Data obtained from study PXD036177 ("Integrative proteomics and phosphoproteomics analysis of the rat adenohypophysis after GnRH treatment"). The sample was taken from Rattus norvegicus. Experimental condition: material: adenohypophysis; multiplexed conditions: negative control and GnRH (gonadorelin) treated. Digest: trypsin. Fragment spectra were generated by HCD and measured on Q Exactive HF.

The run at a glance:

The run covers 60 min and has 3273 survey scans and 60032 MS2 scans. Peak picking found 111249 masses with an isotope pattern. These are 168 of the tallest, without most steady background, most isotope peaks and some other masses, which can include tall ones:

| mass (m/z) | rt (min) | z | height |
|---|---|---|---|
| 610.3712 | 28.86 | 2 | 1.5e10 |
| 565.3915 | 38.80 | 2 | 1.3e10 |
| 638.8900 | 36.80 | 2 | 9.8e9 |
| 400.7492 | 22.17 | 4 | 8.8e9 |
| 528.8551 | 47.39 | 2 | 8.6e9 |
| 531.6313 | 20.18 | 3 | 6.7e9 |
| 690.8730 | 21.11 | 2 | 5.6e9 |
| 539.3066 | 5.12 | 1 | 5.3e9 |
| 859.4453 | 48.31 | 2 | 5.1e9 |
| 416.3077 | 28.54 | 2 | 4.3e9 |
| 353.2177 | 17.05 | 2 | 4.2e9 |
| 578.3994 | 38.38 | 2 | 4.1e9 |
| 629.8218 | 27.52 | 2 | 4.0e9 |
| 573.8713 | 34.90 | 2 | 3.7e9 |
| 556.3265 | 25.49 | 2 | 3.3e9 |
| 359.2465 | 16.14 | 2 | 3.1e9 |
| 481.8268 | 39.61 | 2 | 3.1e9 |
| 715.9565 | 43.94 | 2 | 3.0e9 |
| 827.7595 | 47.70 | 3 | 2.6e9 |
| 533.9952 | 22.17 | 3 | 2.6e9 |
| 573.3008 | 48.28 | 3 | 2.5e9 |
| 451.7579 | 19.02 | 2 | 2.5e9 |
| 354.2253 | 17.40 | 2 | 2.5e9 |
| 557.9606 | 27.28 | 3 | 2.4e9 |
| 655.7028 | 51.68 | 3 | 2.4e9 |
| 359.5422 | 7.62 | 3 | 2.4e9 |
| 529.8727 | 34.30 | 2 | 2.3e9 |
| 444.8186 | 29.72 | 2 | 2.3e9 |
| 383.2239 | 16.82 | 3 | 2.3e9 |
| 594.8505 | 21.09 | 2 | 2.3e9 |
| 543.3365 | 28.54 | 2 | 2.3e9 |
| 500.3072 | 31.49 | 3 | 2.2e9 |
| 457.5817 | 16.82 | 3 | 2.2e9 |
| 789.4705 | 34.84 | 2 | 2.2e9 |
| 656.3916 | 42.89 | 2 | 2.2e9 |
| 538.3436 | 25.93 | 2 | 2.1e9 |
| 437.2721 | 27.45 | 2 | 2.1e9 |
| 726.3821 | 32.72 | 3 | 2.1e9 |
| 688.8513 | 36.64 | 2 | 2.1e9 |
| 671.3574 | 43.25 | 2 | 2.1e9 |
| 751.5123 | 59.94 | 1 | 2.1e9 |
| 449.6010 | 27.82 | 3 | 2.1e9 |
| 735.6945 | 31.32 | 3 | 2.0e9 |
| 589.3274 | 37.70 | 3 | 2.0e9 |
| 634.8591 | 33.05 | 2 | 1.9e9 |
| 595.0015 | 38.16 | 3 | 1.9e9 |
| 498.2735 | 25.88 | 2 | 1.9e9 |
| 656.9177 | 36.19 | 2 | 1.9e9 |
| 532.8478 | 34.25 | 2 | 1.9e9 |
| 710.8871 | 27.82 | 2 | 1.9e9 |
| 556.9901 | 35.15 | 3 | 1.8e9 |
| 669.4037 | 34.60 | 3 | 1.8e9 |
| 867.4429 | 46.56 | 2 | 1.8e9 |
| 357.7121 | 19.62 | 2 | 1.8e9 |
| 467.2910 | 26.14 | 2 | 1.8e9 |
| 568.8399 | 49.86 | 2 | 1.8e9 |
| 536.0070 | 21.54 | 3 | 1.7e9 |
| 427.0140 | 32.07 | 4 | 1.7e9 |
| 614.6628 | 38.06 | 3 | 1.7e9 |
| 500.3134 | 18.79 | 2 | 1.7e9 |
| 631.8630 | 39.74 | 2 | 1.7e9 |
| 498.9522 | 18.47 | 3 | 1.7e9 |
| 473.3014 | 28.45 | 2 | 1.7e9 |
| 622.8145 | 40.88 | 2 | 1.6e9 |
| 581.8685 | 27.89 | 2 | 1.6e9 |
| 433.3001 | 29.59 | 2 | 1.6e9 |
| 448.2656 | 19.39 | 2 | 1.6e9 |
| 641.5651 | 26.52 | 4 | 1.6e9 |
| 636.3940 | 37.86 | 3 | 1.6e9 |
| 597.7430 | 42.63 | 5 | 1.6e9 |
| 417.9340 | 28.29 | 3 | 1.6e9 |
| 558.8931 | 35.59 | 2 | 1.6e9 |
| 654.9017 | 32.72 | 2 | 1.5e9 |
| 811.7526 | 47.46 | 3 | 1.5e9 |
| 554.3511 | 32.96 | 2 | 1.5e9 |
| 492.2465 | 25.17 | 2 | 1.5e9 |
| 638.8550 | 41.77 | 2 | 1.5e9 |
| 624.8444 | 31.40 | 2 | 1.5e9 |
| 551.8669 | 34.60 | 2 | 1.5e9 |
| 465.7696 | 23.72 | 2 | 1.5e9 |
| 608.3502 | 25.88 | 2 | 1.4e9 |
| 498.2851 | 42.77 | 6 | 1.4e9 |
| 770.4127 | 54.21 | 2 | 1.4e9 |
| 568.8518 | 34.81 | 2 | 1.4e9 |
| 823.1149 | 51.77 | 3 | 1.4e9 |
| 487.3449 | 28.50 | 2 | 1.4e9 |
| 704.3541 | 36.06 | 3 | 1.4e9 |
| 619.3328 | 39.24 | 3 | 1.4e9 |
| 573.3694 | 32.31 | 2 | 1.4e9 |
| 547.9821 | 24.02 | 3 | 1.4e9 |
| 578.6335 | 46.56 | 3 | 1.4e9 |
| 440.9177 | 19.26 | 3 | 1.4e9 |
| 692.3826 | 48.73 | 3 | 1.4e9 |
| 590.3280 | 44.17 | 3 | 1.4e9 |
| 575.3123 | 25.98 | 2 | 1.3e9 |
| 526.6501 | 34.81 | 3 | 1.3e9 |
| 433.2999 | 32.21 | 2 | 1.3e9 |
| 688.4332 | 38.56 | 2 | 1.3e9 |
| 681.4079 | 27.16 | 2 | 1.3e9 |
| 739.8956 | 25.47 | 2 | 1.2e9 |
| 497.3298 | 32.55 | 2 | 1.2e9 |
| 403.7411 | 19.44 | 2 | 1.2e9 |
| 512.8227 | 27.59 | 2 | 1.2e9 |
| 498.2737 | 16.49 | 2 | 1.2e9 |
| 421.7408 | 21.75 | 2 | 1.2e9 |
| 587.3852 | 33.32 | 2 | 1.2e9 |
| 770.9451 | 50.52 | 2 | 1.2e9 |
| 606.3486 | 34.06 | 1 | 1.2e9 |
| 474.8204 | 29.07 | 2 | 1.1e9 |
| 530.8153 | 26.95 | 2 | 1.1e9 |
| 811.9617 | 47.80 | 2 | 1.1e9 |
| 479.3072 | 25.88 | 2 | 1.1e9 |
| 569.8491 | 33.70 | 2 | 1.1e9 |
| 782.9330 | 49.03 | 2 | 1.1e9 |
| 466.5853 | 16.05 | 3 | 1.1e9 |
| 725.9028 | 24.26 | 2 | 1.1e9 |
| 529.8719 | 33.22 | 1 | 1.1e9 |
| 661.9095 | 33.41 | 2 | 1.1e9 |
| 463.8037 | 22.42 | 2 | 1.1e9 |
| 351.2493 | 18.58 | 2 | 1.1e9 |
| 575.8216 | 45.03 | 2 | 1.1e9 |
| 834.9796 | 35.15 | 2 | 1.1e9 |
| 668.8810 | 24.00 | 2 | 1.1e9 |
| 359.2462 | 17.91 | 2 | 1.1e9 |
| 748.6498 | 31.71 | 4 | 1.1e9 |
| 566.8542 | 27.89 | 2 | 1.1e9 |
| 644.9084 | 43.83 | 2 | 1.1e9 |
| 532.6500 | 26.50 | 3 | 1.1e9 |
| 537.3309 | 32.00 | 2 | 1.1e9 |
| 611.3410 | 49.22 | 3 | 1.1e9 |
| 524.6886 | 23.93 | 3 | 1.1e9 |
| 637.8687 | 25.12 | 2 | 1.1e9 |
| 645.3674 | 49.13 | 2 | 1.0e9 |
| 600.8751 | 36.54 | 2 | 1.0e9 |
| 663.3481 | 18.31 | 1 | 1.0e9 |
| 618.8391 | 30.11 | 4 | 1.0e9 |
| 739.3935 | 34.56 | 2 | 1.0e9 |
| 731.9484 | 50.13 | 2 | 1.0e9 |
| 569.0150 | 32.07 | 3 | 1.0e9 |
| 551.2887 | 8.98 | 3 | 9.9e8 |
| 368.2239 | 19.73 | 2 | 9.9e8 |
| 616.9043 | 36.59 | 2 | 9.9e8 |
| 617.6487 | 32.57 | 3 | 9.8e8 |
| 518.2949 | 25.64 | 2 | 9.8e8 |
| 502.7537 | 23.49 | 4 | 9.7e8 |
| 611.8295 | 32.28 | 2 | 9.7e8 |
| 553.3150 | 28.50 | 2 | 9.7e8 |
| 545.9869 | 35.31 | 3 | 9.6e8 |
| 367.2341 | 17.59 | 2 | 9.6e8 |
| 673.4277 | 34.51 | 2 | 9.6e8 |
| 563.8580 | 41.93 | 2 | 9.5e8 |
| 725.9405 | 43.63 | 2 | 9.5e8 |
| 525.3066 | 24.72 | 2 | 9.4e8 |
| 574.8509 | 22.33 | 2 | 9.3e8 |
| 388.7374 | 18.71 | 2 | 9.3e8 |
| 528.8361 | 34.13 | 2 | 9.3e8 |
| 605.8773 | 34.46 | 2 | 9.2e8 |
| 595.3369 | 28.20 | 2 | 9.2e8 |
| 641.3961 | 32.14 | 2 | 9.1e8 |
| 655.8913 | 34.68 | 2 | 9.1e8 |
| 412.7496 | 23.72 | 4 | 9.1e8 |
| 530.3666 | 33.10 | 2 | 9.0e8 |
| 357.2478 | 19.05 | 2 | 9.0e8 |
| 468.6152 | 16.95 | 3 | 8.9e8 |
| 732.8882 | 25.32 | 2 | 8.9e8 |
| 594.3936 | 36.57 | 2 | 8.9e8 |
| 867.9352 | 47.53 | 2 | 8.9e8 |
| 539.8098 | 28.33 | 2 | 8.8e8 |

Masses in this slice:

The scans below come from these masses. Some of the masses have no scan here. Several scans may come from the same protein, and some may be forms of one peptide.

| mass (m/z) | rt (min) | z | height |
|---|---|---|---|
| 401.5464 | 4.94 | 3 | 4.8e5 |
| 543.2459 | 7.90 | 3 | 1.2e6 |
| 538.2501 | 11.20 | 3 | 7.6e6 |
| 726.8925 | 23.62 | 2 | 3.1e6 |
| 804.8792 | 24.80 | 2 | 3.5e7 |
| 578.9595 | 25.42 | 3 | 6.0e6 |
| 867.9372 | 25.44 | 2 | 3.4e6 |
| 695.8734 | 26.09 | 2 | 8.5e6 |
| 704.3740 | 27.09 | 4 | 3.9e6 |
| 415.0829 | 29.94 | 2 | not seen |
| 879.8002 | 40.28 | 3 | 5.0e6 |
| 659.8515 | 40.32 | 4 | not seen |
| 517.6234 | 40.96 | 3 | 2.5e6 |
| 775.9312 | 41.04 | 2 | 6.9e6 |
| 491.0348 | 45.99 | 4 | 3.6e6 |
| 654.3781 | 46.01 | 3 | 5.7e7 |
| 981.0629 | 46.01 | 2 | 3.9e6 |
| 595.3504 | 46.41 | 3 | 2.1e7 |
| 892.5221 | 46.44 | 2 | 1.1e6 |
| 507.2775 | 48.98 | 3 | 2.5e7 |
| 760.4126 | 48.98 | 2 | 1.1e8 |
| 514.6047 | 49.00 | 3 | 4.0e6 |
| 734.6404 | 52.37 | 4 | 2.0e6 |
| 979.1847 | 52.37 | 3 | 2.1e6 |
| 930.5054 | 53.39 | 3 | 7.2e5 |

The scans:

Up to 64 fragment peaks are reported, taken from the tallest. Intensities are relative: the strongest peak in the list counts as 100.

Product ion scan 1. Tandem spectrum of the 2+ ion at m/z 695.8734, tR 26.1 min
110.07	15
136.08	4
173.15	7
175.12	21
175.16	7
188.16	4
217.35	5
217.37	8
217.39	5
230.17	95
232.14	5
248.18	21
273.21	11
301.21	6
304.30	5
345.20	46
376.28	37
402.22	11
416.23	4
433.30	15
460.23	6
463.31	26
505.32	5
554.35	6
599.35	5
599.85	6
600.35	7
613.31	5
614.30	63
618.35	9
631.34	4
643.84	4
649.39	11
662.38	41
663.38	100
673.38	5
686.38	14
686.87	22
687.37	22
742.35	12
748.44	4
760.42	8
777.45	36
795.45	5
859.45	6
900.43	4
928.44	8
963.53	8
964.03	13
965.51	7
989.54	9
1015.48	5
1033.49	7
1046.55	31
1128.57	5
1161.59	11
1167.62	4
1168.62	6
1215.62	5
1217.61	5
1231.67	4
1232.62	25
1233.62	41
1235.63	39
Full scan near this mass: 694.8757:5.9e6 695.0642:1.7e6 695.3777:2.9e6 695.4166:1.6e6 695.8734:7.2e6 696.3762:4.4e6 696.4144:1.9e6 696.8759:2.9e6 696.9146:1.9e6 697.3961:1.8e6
Fragment annotation: 376.28 is y(1), 463.31 is y(2), 649.39 is y(3), 1046.55 is y(7), 345.20 is b(1), 742.35 is b(5), 928.44 is b(6), 402.22 is y(5)-NH3(2+), 686.87 is prec-H2O(2+), 230.17 is tag ion, 687.37 is prec-H2O(2+) isotope
Best hit: (tmt)-DPENGWSK(tmt) (confidence 90%)

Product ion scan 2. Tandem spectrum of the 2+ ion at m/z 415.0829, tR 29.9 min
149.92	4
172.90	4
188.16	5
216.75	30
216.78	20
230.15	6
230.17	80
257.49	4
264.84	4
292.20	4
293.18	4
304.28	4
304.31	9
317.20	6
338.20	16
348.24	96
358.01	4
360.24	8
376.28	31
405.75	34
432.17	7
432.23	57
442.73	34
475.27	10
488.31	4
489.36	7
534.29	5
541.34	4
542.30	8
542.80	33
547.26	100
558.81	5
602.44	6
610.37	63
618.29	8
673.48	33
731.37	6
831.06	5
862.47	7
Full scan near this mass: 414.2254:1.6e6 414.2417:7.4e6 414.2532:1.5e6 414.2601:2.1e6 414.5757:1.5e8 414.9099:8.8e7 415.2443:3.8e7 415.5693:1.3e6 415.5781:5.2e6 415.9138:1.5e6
Fragment annotation: -
Best hit: no peptide assigned

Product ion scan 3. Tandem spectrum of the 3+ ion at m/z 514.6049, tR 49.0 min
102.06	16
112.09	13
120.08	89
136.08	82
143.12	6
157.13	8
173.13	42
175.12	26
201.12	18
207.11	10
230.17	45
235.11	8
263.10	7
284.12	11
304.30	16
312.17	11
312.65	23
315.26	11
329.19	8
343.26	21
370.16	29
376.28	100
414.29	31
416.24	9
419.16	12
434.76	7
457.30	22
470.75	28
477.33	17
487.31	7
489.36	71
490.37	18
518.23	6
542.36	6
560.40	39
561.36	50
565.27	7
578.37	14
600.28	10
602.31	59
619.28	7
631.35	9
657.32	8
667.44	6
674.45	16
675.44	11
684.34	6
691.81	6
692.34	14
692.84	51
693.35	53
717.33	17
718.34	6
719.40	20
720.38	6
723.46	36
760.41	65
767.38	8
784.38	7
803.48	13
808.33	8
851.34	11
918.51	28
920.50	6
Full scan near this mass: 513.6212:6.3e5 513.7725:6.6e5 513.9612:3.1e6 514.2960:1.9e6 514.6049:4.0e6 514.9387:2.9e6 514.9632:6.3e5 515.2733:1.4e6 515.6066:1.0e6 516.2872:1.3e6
Fragment annotation: 175.12 is y(1), 329.19 is y(3), 602.31 is y(5), 370.16 is y(6)(2+), 600.28 is y(10)(2+), 343.26 is b(1), 414.29 is b(2), 561.36 is b(3), 674.45 is b(4), 803.48 is b(5), 312.17 is y(3)-NH3, 851.34 is y(7)-NH3, 315.26 is a(1), 102.06 is immonium E, 112.09 is immonium R-NH3, 120.08 is immonium F, 230.17 is tag ion
Best hit: (tmt)-LAFIEDLC(cam)GPR plus a sodium ion in place of a proton (+21.982 Da), site not determined (confidence 90%)

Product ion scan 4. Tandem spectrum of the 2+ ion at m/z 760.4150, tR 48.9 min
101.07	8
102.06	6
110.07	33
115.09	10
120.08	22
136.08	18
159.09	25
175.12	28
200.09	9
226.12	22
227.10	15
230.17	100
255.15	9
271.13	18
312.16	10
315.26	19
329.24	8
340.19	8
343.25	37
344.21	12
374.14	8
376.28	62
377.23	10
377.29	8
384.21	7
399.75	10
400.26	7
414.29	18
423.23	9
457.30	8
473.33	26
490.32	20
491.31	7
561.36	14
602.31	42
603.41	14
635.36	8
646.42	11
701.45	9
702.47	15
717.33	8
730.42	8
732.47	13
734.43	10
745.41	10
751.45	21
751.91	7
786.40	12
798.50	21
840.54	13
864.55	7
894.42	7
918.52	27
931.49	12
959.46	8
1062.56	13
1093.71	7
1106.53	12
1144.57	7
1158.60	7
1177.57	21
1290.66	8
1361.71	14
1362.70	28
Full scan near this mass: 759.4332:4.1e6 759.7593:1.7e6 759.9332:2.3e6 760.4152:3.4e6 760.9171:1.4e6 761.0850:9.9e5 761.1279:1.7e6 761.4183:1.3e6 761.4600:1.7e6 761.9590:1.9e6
Relative to scan 3, the neutral mass is about 21.98 Da lighter. Recurring here: scan 3's b(1), b(2), b(3), y(1) and y(5).
Fragment annotation: 175.12 is y(1), 602.31 is y(5), 717.33 is y(6), 959.46 is y(8), 1106.53 is y(9), 1177.57 is y(10), 343.25 is b(1), 414.29 is b(2), 561.36 is b(3), 918.52 is b(6), 255.15 is y(2)-NH3, 315.26 is a(1), 102.06 is immonium E, 120.08 is immonium F, 230.17 is tag ion
Best hit: (tmt)-LAFIEDLC(cam)GPR (confidence 99%)

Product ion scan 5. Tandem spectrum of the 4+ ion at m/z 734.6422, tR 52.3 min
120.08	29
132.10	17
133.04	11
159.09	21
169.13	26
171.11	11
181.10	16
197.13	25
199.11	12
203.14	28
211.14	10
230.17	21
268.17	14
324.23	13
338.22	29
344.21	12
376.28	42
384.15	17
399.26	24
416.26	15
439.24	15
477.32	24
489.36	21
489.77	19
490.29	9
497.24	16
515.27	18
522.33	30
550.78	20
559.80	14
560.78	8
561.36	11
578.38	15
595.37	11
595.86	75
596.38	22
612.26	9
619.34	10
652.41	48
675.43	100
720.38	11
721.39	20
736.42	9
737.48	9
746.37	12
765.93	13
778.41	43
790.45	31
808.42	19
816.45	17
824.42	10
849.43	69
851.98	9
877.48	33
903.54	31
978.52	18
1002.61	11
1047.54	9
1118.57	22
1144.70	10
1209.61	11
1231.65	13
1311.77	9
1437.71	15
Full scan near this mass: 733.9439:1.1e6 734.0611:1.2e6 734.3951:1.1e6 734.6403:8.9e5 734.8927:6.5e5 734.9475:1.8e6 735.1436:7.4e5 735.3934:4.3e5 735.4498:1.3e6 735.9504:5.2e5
Fragment annotation: 376.28 is y(1), 477.32 is y(2), 578.38 is y(3), 675.43 is y(4), 338.22 is y(4)(2+), 790.45 is y(5), 903.54 is y(6), 1002.61 is y(7), 561.36 is b(3), 721.39 is b(4), 778.41 is b(5), 877.48 is b(6), 978.52 is b(7), 1209.61 is b(9), 1437.71 is b(11), 384.15 is internal PDGN, 497.24 is internal PDGNL, 120.08 is immonium F, 133.04 is immonium C(cam), 230.17 is tag ion
Best hit: (tmt)-ALFC(cam)GVTC(cam)ALDPDGNLVLDPTTK(tmt) (confidence 99%)

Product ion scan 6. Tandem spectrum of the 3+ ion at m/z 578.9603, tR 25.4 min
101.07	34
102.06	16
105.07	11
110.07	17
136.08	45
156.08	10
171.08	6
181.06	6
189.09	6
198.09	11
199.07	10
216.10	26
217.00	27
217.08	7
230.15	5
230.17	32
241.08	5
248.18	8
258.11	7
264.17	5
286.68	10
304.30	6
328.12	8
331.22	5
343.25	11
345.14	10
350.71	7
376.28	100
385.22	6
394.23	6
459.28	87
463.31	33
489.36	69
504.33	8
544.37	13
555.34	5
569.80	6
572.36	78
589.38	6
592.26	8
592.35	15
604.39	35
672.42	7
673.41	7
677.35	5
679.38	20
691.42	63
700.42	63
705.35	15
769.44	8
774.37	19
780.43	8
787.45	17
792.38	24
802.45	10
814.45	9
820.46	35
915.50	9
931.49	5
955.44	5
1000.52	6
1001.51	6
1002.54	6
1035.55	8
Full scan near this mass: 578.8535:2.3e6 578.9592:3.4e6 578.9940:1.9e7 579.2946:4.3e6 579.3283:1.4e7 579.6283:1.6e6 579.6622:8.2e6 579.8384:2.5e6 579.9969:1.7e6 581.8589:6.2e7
Fragment annotation: 376.28 is y(1), 463.31 is y(2), 592.35 is y(3), 679.38 is y(4), 780.43 is y(5), 592.26 is b(3), 705.35 is b(4), 792.38 is b(5), 955.44 is b(6), 774.37 is b(5)-H2O, 102.06 is immonium E, 136.08 is immonium Y, 230.17 is tag ion
Best hit: (tmt)-DC(cam)SLSYTSESK(tmt) (confidence 99%)
Apparently also in the isolation window: (tmt)-TQIQSQESDLK(tmt) (3+), giving 459.28 is b(2), 489.36 is y(2), 572.36 is b(3), 604.39 is y(3), 691.42 is y(4), 700.42 is b(4), 787.45 is b(5), 820.46 is y(5), 1035.55 is y(7)

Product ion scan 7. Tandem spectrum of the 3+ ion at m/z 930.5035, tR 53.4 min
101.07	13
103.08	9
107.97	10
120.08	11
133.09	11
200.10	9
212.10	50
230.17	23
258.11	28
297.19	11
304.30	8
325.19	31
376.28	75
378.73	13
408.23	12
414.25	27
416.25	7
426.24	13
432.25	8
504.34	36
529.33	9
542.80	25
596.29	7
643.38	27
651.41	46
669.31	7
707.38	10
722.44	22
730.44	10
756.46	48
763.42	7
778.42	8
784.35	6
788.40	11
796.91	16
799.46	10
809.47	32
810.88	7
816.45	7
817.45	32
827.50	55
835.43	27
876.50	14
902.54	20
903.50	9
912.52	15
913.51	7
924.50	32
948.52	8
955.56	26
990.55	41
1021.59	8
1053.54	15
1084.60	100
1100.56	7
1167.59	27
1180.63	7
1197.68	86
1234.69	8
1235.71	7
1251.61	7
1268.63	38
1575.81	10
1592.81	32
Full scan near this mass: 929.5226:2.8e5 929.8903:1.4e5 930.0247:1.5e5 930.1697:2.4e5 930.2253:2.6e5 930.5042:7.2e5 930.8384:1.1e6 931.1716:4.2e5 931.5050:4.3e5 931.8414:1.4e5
Fragment annotation: 376.28 is y(1), 504.34 is y(2), 651.41 is y(3), 722.44 is y(4), 809.47 is y(5), 924.50 is y(6), 1053.54 is y(7), 1167.59 is y(8), 1268.63 is y(9), 1592.81 is y(12), 796.91 is y(12)(2+), 416.25 is b(1), 529.33 is b(2), 643.38 is b(3), 756.46 is b(4), 827.50 is b(5), 955.56 is b(6), 1084.60 is b(7), 1197.68 is b(8), 1251.61 is y(9)-NH3, 788.40 is y(12)-NH3(2+), 200.10 is internal AQ, 212.10 is internal PN, 258.11 is internal QE, 325.19 is internal LPN, 426.24 is internal PNIT, 101.07 is immonium Q, 120.08 is immonium F, 230.17 is tag ion
Best hit: (tmt)-WLNLAQELPNITNEDSAFQK(tmt) (confidence 99%)

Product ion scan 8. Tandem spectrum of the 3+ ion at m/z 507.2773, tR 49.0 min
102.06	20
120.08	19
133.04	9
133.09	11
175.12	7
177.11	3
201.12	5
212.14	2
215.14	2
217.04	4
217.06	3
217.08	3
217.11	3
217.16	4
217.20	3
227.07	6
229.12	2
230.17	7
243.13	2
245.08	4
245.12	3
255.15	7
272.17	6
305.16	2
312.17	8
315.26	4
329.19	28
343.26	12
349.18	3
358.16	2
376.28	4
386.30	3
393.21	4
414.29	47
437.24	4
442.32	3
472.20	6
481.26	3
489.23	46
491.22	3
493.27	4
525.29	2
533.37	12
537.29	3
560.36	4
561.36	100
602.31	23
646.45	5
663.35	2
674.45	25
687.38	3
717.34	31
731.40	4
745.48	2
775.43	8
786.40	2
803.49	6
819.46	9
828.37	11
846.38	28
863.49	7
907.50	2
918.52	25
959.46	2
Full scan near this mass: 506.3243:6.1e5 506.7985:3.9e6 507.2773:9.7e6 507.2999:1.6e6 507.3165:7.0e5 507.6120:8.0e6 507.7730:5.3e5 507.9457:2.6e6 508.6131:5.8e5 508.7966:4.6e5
The same neutral mass as scan 4, at another charge and at about the same time. The peaks in common include scan 4's b(1), b(2), b(3), b(6), y(1), y(5), y(6) and y(8).
Fragment annotation: 175.12 is y(1), 272.17 is y(2), 329.19 is y(3), 489.23 is y(4), 245.12 is y(4)(2+), 602.31 is y(5), 717.34 is y(6), 846.38 is y(7), 959.46 is y(8), 343.26 is b(1), 414.29 is b(2), 561.36 is b(3), 674.45 is b(4), 803.49 is b(5), 918.52 is b(6), 255.15 is y(2)-NH3, 312.17 is y(3)-NH3, 472.20 is y(4)-NH3, 828.37 is y(7)-H2O, 315.26 is a(1), 386.30 is a(2), 533.37 is a(3), 646.45 is a(4), 201.12 is internal DL-CO, 215.14 is internal IE-CO, 227.07 is internal ED-H2O, 229.12 is internal DL, 243.13 is internal IE, 245.08 is internal ED, 358.16 is internal IED, 102.06 is immonium E, 120.08 is immonium F, 133.04 is immonium C(cam), 230.17 is tag ion
Best hit: (tmt)-LAFIEDLC(cam)GPR (confidence 99%)

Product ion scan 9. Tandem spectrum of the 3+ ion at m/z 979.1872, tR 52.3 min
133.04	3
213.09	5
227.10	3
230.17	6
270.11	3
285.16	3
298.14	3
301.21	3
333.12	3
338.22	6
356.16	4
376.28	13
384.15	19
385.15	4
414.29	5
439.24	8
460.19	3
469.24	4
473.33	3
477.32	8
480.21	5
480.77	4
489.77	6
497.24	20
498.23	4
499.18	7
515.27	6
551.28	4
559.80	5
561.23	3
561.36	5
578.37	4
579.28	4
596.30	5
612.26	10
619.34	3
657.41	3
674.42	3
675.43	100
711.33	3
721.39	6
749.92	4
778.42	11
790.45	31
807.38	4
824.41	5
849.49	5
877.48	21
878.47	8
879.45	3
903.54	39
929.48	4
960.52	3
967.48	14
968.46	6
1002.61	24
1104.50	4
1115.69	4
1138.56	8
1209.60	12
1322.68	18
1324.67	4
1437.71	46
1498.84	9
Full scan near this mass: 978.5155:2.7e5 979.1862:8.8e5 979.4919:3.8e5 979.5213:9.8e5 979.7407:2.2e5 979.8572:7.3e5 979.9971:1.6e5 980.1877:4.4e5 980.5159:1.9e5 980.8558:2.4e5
Same neutral mass as scan 5, in a different charge state and at about the same time. The peaks in common include scan 5's y(1), y(2), y(3), y(4), y(4)(2+), y(5), y(6) and y(7).
Fragment annotation: 376.28 is y(1), 477.32 is y(2), 578.37 is y(3), 675.43 is y(4), 338.22 is y(4)(2+), 790.45 is y(5), 903.54 is y(6), 1002.61 is y(7), 1115.69 is y(8), 1498.84 is y(12), 749.92 is y(12)(2+), 301.21 is b(1), 414.29 is b(2), 561.36 is b(3), 721.39 is b(4), 778.42 is b(5), 877.48 is b(6), 1138.56 is b(8), 1209.60 is b(9), 1322.68 is b(10), 1437.71 is b(11), 657.41 is y(4)-H2O, 960.52 is b(7)-H2O, 213.09 is internal DP, 270.11 is internal PDG, 285.16 is internal GNL, 333.12 is internal TC(cam)A, 384.15 is internal PDGN, 460.19 is internal C(cam)ALD, 497.24 is internal PDGNL, 596.30 is internal PDGNLV, 133.04 is immonium C(cam), 230.17 is tag ion
Best hit: (tmt)-ALFC(cam)GVTC(cam)ALDPDGNLVLDPTTK(tmt) (confidence 99%)

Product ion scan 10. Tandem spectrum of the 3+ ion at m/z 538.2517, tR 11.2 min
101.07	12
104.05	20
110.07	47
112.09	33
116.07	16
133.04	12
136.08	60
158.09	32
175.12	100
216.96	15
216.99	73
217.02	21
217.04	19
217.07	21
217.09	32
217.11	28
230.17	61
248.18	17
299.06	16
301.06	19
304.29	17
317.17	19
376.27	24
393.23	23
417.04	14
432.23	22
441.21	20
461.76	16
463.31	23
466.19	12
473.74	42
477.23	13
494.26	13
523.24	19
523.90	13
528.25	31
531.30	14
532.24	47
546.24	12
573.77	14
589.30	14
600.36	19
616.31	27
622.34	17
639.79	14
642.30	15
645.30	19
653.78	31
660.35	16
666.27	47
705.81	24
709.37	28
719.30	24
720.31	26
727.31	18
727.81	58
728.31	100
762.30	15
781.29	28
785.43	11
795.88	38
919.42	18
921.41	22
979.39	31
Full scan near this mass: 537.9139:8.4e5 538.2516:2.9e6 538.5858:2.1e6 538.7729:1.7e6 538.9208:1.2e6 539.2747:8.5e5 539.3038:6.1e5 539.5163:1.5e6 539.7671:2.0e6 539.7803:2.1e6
Fragment annotation: 175.12 is y(1), 466.19 is y(3), 666.27 is y(5), 781.29 is y(6), 979.39 is y(8), 477.23 is b(2), 317.17 is b(3)(2+), 473.74 is b(6)(2+), 573.77 is b(8)(2+), 653.78 is b(9)(2+), 719.30 is b(10)(2+), 158.09 is y(1)-NH3, 616.31 is b(3)-NH3, 532.24 is prec-NH3(3+), 104.05 is immonium M, 112.09 is immonium R-NH3, 133.04 is immonium C(cam), 230.17 is tag ion
Best hit: (tmt)-SC(cam)RPTDEAC(cam)MR via the M+1 peak (confidence 90%)

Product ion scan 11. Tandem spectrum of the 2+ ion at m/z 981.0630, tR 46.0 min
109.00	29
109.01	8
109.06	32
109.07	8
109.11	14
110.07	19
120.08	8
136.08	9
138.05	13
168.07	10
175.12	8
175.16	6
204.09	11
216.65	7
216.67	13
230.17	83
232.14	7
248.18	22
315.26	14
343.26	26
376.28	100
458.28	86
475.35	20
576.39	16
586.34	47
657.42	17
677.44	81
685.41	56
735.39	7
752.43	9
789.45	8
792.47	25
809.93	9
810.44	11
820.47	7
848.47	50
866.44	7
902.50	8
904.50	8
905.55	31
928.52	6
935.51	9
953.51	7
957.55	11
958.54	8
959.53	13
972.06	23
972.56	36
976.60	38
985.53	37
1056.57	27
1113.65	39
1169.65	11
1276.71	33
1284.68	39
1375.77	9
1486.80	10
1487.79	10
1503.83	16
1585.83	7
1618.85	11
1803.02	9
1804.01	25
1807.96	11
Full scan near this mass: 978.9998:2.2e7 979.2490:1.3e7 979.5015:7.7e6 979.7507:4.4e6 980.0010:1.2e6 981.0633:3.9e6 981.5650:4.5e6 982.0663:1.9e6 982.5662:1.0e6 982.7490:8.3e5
Fragment annotation: 376.28 is y(1), 475.35 is y(2), 576.39 is y(3), 677.44 is y(4), 792.47 is y(5), 905.55 is y(6), 976.60 is y(7), 1113.65 is y(8), 1276.71 is y(9), 1375.77 is y(10), 1503.83 is y(11), 752.43 is y(11)(2+), 809.93 is y(12)(2+), 343.26 is b(1), 458.28 is b(2), 586.34 is b(3), 685.41 is b(4), 848.47 is b(5), 985.53 is b(6), 1056.57 is b(7), 1169.65 is b(8), 1284.68 is b(9), 1585.83 is b(12), 315.26 is a(1), 657.42 is a(4), 820.47 is a(5), 972.06 is prec-H2O(2+), 972.56 is prec-NH3(2+), 110.07 is immonium H, 136.08 is immonium Y, 230.17 is tag ion, 810.44 is y(12)(2+) isotope
Best hit: (tmt)-IDQVYHALDTTVK(tmt) (confidence 99%)

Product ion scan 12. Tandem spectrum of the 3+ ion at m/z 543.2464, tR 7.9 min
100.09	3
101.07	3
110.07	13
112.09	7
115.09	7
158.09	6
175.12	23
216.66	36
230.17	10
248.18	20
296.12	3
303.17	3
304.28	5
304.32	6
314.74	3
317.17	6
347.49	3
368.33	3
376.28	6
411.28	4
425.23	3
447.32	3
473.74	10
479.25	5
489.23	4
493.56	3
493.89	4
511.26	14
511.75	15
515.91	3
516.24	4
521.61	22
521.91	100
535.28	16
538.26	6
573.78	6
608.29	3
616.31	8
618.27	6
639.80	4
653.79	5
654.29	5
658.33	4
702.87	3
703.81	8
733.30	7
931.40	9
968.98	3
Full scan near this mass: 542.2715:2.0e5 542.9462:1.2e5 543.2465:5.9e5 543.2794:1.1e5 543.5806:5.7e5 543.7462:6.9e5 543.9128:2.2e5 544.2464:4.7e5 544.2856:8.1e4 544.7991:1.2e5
Fragment annotation: 175.12 is y(1), 317.17 is b(3)(2+), 473.74 is b(6)(2+), 538.26 is b(7)(2+), 573.78 is b(8)(2+), 653.79 is b(9)(2+), 158.09 is y(1)-NH3, 489.23 is y(4)-CH4SO, 618.27 is y(5)-CH4SO, 733.30 is y(6)-CH4SO, 931.40 is y(8)-CH4SO, 616.31 is b(3)-NH3, 521.91 is prec-CH4SO(3+), 112.09 is immonium R-NH3, 230.17 is tag ion, 654.29 is b(9)(2+) isotope
Best hit: (tmt)-SC(cam)RPTDEAC(cam)M(ox)R (confidence 99%)

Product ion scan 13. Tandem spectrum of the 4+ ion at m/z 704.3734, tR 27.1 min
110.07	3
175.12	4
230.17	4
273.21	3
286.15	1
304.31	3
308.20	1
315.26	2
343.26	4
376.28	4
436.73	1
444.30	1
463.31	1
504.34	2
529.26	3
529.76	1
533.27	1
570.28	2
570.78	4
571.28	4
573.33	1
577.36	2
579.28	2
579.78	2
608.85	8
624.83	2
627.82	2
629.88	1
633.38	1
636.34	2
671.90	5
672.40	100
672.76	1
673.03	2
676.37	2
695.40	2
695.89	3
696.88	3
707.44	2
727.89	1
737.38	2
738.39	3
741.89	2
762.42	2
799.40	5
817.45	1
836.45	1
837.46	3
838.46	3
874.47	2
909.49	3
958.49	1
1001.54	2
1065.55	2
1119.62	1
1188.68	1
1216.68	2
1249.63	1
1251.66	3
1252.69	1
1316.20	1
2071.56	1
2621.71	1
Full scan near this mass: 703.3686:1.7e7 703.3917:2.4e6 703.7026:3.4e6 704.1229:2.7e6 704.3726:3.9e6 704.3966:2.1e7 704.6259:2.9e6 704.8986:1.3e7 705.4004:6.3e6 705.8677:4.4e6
Fragment annotation: 376.28 is y(1), 504.34 is y(2), 633.38 is y(3), 762.42 is y(4), 909.49 is y(5), 1119.62 is y(7), 1216.68 is y(8), 608.85 is y(8)(2+), 343.26 is b(1), 707.44 is b(4), 624.83 is b(9)(2+), 741.89 is b(11)(2+), 799.40 is b(12)(2+), 533.27 is b(12)(3+), 315.26 is a(1), 110.07 is immonium H, 230.17 is tag ion
Best hit: (tmt)-LQVHHSETSPHDPPLFEEQK(tmt) via the M+1 peak (confidence 99%)

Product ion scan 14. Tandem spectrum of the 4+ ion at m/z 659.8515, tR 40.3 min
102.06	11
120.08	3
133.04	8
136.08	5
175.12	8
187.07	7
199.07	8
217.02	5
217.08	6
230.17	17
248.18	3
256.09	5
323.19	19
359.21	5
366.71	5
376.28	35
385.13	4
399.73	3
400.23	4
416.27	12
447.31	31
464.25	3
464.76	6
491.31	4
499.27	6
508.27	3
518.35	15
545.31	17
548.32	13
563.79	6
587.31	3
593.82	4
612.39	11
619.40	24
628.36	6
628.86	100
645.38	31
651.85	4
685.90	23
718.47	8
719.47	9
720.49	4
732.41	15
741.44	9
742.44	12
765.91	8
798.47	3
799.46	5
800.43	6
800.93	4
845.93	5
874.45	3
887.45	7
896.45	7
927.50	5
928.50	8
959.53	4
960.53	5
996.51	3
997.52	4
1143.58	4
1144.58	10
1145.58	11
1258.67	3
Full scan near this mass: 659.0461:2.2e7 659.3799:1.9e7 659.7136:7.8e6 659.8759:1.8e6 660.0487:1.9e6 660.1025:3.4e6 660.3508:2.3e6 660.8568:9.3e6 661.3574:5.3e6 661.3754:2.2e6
Fragment annotation: 376.28 is y(1), 491.31 is y(2), 548.32 is y(3), 645.38 is y(4), 323.19 is y(4)(2+), 732.41 is y(5), 366.71 is y(5)(2+), 545.31 is b(5)(2+), 685.90 is b(8)(2+), 765.91 is b(9)(2+), 845.93 is b(10)(2+), 896.45 is b(11)(2+), 996.51 is b(13)(2+), 887.45 is b(11)-H2O(2+), 133.04 is immonium C(cam), 230.17 is tag ion
Best hit: (tmt)-NSWK(tmt)DPALC(cam)C(cam)TLSPGDK(tmt) (confidence 99%)

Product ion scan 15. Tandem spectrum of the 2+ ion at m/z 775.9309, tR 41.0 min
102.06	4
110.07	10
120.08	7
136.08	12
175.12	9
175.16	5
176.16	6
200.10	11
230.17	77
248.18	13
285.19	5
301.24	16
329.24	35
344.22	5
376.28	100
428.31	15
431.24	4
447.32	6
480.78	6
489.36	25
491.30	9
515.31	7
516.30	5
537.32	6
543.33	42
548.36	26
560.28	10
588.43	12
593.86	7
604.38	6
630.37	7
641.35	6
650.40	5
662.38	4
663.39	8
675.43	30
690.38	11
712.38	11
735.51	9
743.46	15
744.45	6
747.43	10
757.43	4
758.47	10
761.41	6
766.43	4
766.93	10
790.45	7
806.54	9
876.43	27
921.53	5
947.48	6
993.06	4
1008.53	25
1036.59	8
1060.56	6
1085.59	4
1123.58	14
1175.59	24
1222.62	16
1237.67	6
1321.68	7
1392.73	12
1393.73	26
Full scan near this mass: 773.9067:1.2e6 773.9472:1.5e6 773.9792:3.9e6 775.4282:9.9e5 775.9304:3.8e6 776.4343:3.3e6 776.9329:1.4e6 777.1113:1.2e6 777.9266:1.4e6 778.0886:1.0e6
Fragment annotation: 376.28 is y(1), 491.30 is y(2), 604.38 is y(3), 675.43 is y(4), 790.45 is y(5), 1008.53 is y(7), 1222.62 is y(9), 329.24 is b(1), 428.31 is b(2), 543.33 is b(3), 630.37 is b(4), 761.41 is b(5), 876.43 is b(6), 947.48 is b(7), 1060.56 is b(8), 1175.59 is b(9), 301.24 is a(1), 766.93 is prec-H2O(2+), 230.17 is tag ion
Best hit: (tmt)-VVDSMDALDK(tmt) (confidence 99%)

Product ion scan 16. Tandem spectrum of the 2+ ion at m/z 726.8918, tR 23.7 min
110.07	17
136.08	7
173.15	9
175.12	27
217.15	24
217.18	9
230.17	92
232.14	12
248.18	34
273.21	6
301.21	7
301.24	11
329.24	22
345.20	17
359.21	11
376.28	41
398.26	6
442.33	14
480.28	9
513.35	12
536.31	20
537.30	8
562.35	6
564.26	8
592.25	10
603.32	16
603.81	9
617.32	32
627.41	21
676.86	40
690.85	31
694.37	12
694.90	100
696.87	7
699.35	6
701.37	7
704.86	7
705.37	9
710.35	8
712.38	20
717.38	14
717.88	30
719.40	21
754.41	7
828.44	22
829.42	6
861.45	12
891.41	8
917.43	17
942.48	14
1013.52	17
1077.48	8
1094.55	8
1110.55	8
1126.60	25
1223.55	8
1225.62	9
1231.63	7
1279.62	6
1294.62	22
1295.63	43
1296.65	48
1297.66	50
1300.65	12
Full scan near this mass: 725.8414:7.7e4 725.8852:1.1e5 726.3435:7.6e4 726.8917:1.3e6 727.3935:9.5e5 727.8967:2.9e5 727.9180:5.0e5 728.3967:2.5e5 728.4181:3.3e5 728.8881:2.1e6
Fragment annotation: 376.28 is y(1), 562.35 is y(2), 1094.55 is y(7), 359.21 is b(1), 891.41 is b(6), 717.88 is prec-H2O(2+), 230.17 is tag ion
Best hit: (tmt)-ETSSEQWK(tmt) (confidence 55%)

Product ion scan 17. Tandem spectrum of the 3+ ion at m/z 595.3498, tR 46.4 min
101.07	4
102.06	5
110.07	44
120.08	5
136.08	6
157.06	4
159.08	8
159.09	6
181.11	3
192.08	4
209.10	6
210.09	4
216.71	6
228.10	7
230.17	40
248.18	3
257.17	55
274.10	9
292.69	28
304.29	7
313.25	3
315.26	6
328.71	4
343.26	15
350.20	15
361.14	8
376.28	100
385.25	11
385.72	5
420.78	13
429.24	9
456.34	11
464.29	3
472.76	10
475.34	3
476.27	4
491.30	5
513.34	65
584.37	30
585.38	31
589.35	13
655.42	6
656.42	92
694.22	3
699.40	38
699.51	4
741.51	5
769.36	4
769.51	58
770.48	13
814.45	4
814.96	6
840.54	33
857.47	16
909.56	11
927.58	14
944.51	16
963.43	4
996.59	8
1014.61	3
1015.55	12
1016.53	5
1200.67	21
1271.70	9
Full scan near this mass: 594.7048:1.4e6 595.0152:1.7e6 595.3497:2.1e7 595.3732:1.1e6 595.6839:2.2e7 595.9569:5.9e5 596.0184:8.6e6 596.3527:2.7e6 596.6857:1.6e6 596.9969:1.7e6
Fragment annotation: 376.28 is y(1), 513.34 is y(2), 257.17 is y(2)(2+), 584.37 is y(3), 292.69 is y(3)(2+), 699.40 is y(4), 350.20 is y(4)(2+), 857.47 is y(6), 429.24 is y(6)(2+), 944.51 is y(7), 472.76 is y(7)(2+), 1015.55 is y(8), 343.26 is b(1), 456.34 is b(2), 585.38 is b(3), 656.42 is b(4), 769.51 is b(5), 840.54 is b(6), 927.58 is b(7), 1014.61 is b(8), 1200.67 is b(10), 1271.70 is b(11), 909.56 is b(7)-H2O, 996.59 is b(8)-H2O, 315.26 is a(1), 741.51 is a(5), 589.35 is prec-H2O(3+), 159.08 is internal AS, 181.11 is internal AH-CO, 209.10 is internal AH, 274.10 is internal SAD, 361.14 is internal SSAD, 102.06 is immonium E, 110.07 is immonium H, 230.17 is tag ion
Best hit: (tmt)-ILEALASSADAHK(tmt) (confidence 99%)

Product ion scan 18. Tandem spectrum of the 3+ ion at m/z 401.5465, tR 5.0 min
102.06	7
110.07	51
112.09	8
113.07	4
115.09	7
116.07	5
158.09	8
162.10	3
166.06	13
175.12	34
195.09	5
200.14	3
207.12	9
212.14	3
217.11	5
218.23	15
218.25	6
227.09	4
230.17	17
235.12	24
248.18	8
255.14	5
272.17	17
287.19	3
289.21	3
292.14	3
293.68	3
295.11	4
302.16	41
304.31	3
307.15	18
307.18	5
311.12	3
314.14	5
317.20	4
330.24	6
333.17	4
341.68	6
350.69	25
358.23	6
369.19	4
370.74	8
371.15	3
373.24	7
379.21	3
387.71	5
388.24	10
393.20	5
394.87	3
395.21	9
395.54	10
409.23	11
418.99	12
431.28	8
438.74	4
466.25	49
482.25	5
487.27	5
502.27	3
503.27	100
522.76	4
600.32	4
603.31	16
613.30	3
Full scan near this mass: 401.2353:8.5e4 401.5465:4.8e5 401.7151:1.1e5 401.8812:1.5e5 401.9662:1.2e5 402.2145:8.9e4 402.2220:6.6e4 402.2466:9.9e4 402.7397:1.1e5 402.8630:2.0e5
Fragment annotation: 175.12 is y(1), 272.17 is y(2), 409.23 is y(3), 466.25 is y(4), 603.31 is y(5), 302.16 is y(5)(2+), 350.69 is y(6)(2+), 317.20 is b(1), 388.24 is b(2), 503.27 is b(3), 600.32 is b(4), 369.19 is b(5)(2+), 158.09 is y(1)-NH3, 255.14 is y(2)-NH3, 289.21 is a(1), 395.54 is prec-H2O(3+), 195.09 is internal HG, 207.12 is internal PH-CO, 235.12 is internal PH, 292.14 is internal PHG, 110.07 is immonium H, 112.09 is immonium R-NH3, 230.17 is tag ion
Best hit: (tmt)-SADPHGHPR (confidence 99%)

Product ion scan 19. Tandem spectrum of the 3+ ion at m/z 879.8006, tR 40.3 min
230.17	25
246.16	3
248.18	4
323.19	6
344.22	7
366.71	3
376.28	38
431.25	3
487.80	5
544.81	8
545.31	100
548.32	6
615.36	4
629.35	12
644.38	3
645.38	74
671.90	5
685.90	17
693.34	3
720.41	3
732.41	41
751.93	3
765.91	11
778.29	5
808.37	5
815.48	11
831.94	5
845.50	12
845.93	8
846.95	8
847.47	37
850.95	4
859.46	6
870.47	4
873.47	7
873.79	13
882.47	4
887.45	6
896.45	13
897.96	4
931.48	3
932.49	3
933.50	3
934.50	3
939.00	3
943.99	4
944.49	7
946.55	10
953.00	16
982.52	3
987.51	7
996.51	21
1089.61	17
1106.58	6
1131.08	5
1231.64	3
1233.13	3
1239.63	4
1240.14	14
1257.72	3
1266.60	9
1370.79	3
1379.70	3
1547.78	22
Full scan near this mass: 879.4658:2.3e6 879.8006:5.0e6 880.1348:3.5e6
Fragment annotation: 376.28 is y(1), 246.16 is y(2)(2+), 548.32 is y(3), 645.38 is y(4), 323.19 is y(4)(2+), 732.41 is y(5), 366.71 is y(5)(2+), 845.50 is y(6), 946.55 is y(7), 1106.58 is y(8), 1266.60 is y(9), 1379.70 is y(10), 1547.78 is y(12), 344.22 is b(1), 431.25 is b(2), 487.80 is b(4)(2+), 1089.61 is b(5), 545.31 is b(5)(2+), 1257.72 is b(7), 629.35 is b(7)(2+), 1370.79 is b(8), 685.90 is b(8)(2+), 765.91 is b(9)(2+), 845.93 is b(10)(2+), 896.45 is b(11)(2+), 953.00 is b(12)(2+), 996.51 is b(13)(2+), 1131.08 is b(16)(2+), 887.45 is b(11)-H2O(2+), 943.99 is b(12)-H2O(2+), 944.49 is b(12)-NH3(2+), 987.51 is b(13)-H2O(2+), 873.47 is prec-H2O(3+), 873.79 is prec-NH3(3+), 230.17 is tag ion
Best hit: (tmt)-NSWK(tmt)DPALC(cam)C(cam)TLSPGDK(tmt) via the M+1 peak (confidence 99%)

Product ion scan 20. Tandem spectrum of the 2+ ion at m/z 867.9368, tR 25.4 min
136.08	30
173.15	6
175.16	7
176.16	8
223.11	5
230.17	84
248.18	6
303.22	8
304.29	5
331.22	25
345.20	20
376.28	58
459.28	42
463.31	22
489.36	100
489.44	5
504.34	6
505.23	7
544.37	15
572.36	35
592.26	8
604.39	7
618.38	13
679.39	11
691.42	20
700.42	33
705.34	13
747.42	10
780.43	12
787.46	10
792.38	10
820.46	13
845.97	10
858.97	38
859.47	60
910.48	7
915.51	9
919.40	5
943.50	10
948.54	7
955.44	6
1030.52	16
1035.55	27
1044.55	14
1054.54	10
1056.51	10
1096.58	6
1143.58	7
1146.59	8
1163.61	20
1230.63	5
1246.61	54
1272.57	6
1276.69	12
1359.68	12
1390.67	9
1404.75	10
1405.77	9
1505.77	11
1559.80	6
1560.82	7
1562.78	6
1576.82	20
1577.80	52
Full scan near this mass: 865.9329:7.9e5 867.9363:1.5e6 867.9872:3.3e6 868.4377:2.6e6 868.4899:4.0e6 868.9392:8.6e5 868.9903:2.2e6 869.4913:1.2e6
Same neutral mass as scan 6, in a different charge state and at about the same time. Recurring here: that scan's b(3), b(4), b(5), b(6), y(1), y(2), y(4) and y(5).
Fragment annotation: 376.28 is y(1), 463.31 is y(2), 679.39 is y(4), 780.43 is y(5), 943.50 is y(6), 1030.52 is y(7), 1230.63 is y(9), 1390.67 is y(10), 345.20 is b(1), 505.23 is b(2), 592.26 is b(3), 705.34 is b(4), 792.38 is b(5), 955.44 is b(6), 1056.51 is b(7), 1272.57 is b(9), 136.08 is immonium Y, 230.17 is tag ion
Best hit: (tmt)-DC(cam)SLSYTSESK(tmt) (confidence 99%)
Apparently also in the isolation window: (tmt)-TQIQSQESDLK(tmt) (2+), giving 459.28 is b(2), 489.36 is y(2), 572.36 is b(3), 604.39 is y(3), 691.42 is y(4), 700.42 is b(4), 787.46 is b(5), 820.46 is y(5), 915.51 is b(6), 1035.55 is y(7), 1044.55 is b(7), 1163.61 is y(8), 1246.61 is b(9), 1276.69 is y(9), 1404.75 is y(10)

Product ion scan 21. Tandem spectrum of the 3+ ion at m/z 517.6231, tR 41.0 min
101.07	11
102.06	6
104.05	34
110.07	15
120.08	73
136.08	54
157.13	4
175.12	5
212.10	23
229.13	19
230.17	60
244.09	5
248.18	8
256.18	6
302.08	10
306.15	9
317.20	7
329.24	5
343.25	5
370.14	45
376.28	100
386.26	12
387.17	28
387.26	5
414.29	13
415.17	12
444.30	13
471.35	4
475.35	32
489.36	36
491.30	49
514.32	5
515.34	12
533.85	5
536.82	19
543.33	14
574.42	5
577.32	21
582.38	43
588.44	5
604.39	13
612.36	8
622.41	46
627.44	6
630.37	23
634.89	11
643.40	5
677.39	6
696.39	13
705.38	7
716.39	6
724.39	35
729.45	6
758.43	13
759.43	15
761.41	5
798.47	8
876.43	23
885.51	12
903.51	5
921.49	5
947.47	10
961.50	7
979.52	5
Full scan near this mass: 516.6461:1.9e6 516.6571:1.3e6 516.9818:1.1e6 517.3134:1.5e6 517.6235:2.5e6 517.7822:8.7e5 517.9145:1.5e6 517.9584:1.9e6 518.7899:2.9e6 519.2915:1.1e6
The same neutral mass as scan 15, in a different charge state and at about the same time. Recurring here: that scan's b(3), b(4), b(5), b(6), b(7), y(1), y(2) and y(3).
Fragment annotation: 376.28 is y(1), 491.30 is y(2), 604.39 is y(3), 921.49 is y(6), 329.24 is b(1), 543.33 is b(3), 630.37 is b(4), 761.41 is b(5), 876.43 is b(6), 947.47 is b(7), 612.36 is b(4)-H2O, 515.34 is a(3), 104.05 is immonium M, 230.17 is tag ion
Best hit: (tmt)-VVDSMDALDK(tmt) (confidence 99%)

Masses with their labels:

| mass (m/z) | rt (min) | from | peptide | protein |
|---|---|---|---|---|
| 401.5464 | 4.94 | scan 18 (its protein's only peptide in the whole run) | (tmt)-SADPHGHPR | Bmp15 (rests on one peptide) |
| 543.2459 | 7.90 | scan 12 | (tmt)-SC(cam)RPTDEAC(cam)M(ox)R | Fbln1 |
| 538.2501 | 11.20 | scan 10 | (tmt)-SC(cam)RPTDEAC(cam)MR via the M+1 peak | Fbln1 |
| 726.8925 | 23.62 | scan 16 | (tmt)-ETSSEQWK(tmt) (uncertain) | Ciz1, if the peptide is right |
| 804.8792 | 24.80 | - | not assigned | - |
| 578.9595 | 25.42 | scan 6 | (tmt)-DC(cam)SLSYTSESK(tmt) | Fbln1 |
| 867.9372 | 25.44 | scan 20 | (tmt)-DC(cam)SLSYTSESK(tmt) | Fbln1 |
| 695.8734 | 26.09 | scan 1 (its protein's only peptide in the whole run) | (tmt)-DPENGWSK(tmt) | Klhl31 (rests on one peptide) |
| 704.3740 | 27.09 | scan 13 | (tmt)-LQVHHSETSPHDPPLFEEQK(tmt) via the M+1 peak | Ecm1 |
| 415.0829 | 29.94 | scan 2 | not assigned | - |
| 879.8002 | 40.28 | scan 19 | (tmt)-NSWK(tmt)DPALC(cam)C(cam)TLSPGDK(tmt) via the M+1 peak | Ecm1 |
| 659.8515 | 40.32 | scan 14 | (tmt)-NSWK(tmt)DPALC(cam)C(cam)TLSPGDK(tmt) | Ecm1 |
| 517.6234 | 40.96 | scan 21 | (tmt)-VVDSMDALDK(tmt) | Mrpl47 |
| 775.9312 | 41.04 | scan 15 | (tmt)-VVDSMDALDK(tmt) | Mrpl47 |
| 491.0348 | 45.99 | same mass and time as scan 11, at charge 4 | (tmt)-IDQVYHALDTTVK(tmt) | Lnpep |
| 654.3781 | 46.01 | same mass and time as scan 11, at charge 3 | (tmt)-IDQVYHALDTTVK(tmt) | Lnpep |
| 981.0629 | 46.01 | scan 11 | (tmt)-IDQVYHALDTTVK(tmt) | Lnpep |
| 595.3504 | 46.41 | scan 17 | (tmt)-ILEALASSADAHK(tmt) | Lnpep |
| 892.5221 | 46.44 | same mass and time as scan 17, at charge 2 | (tmt)-ILEALASSADAHK(tmt) | Lnpep |
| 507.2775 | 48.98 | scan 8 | (tmt)-LAFIEDLC(cam)GPR | Ecm1 |
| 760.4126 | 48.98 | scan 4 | (tmt)-LAFIEDLC(cam)GPR | Ecm1 |
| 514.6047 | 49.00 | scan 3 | (tmt)-LAFIEDLC(cam)GPR and a sodium ion in place of a proton (+21.982 Da), position not fixed by the fragments | Ecm1 |
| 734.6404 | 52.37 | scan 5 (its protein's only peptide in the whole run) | (tmt)-ALFC(cam)GVTC(cam)ALDPDGNLVLDPTTK(tmt) | Exosc5 (rests on one peptide) |
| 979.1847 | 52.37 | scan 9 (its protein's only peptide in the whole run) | (tmt)-ALFC(cam)GVTC(cam)ALDPDGNLVLDPTTK(tmt) | Exosc5 (rests on one peptide) |
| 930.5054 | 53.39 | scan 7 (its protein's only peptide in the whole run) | (tmt)-WLNLAQELPNITNEDSAFQK(tmt) | Rmdn3 (rests on one peptide) |

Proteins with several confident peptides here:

- Scans 3, 4, 8, 13, 14 and 19: 3 peptides of Extracellular matrix protein 1 (Ecm1, Q62894). These scans cover residues 59-78, 488-498 and 500-516 of its 562 residues.
- Scans 6, 10, 12 and 20: 2 peptides of Fibulin-1 (Fbln1, D3ZQ25). These scans cover residues 49-59 and 582-592 of its 705 residues.
- Scans 11 and 17: 2 peptides of Leucyl-cystinyl aminopeptidase (Lnpep, P97629). These scans cover residues 387-399 and 893-905 of its 1025 residues.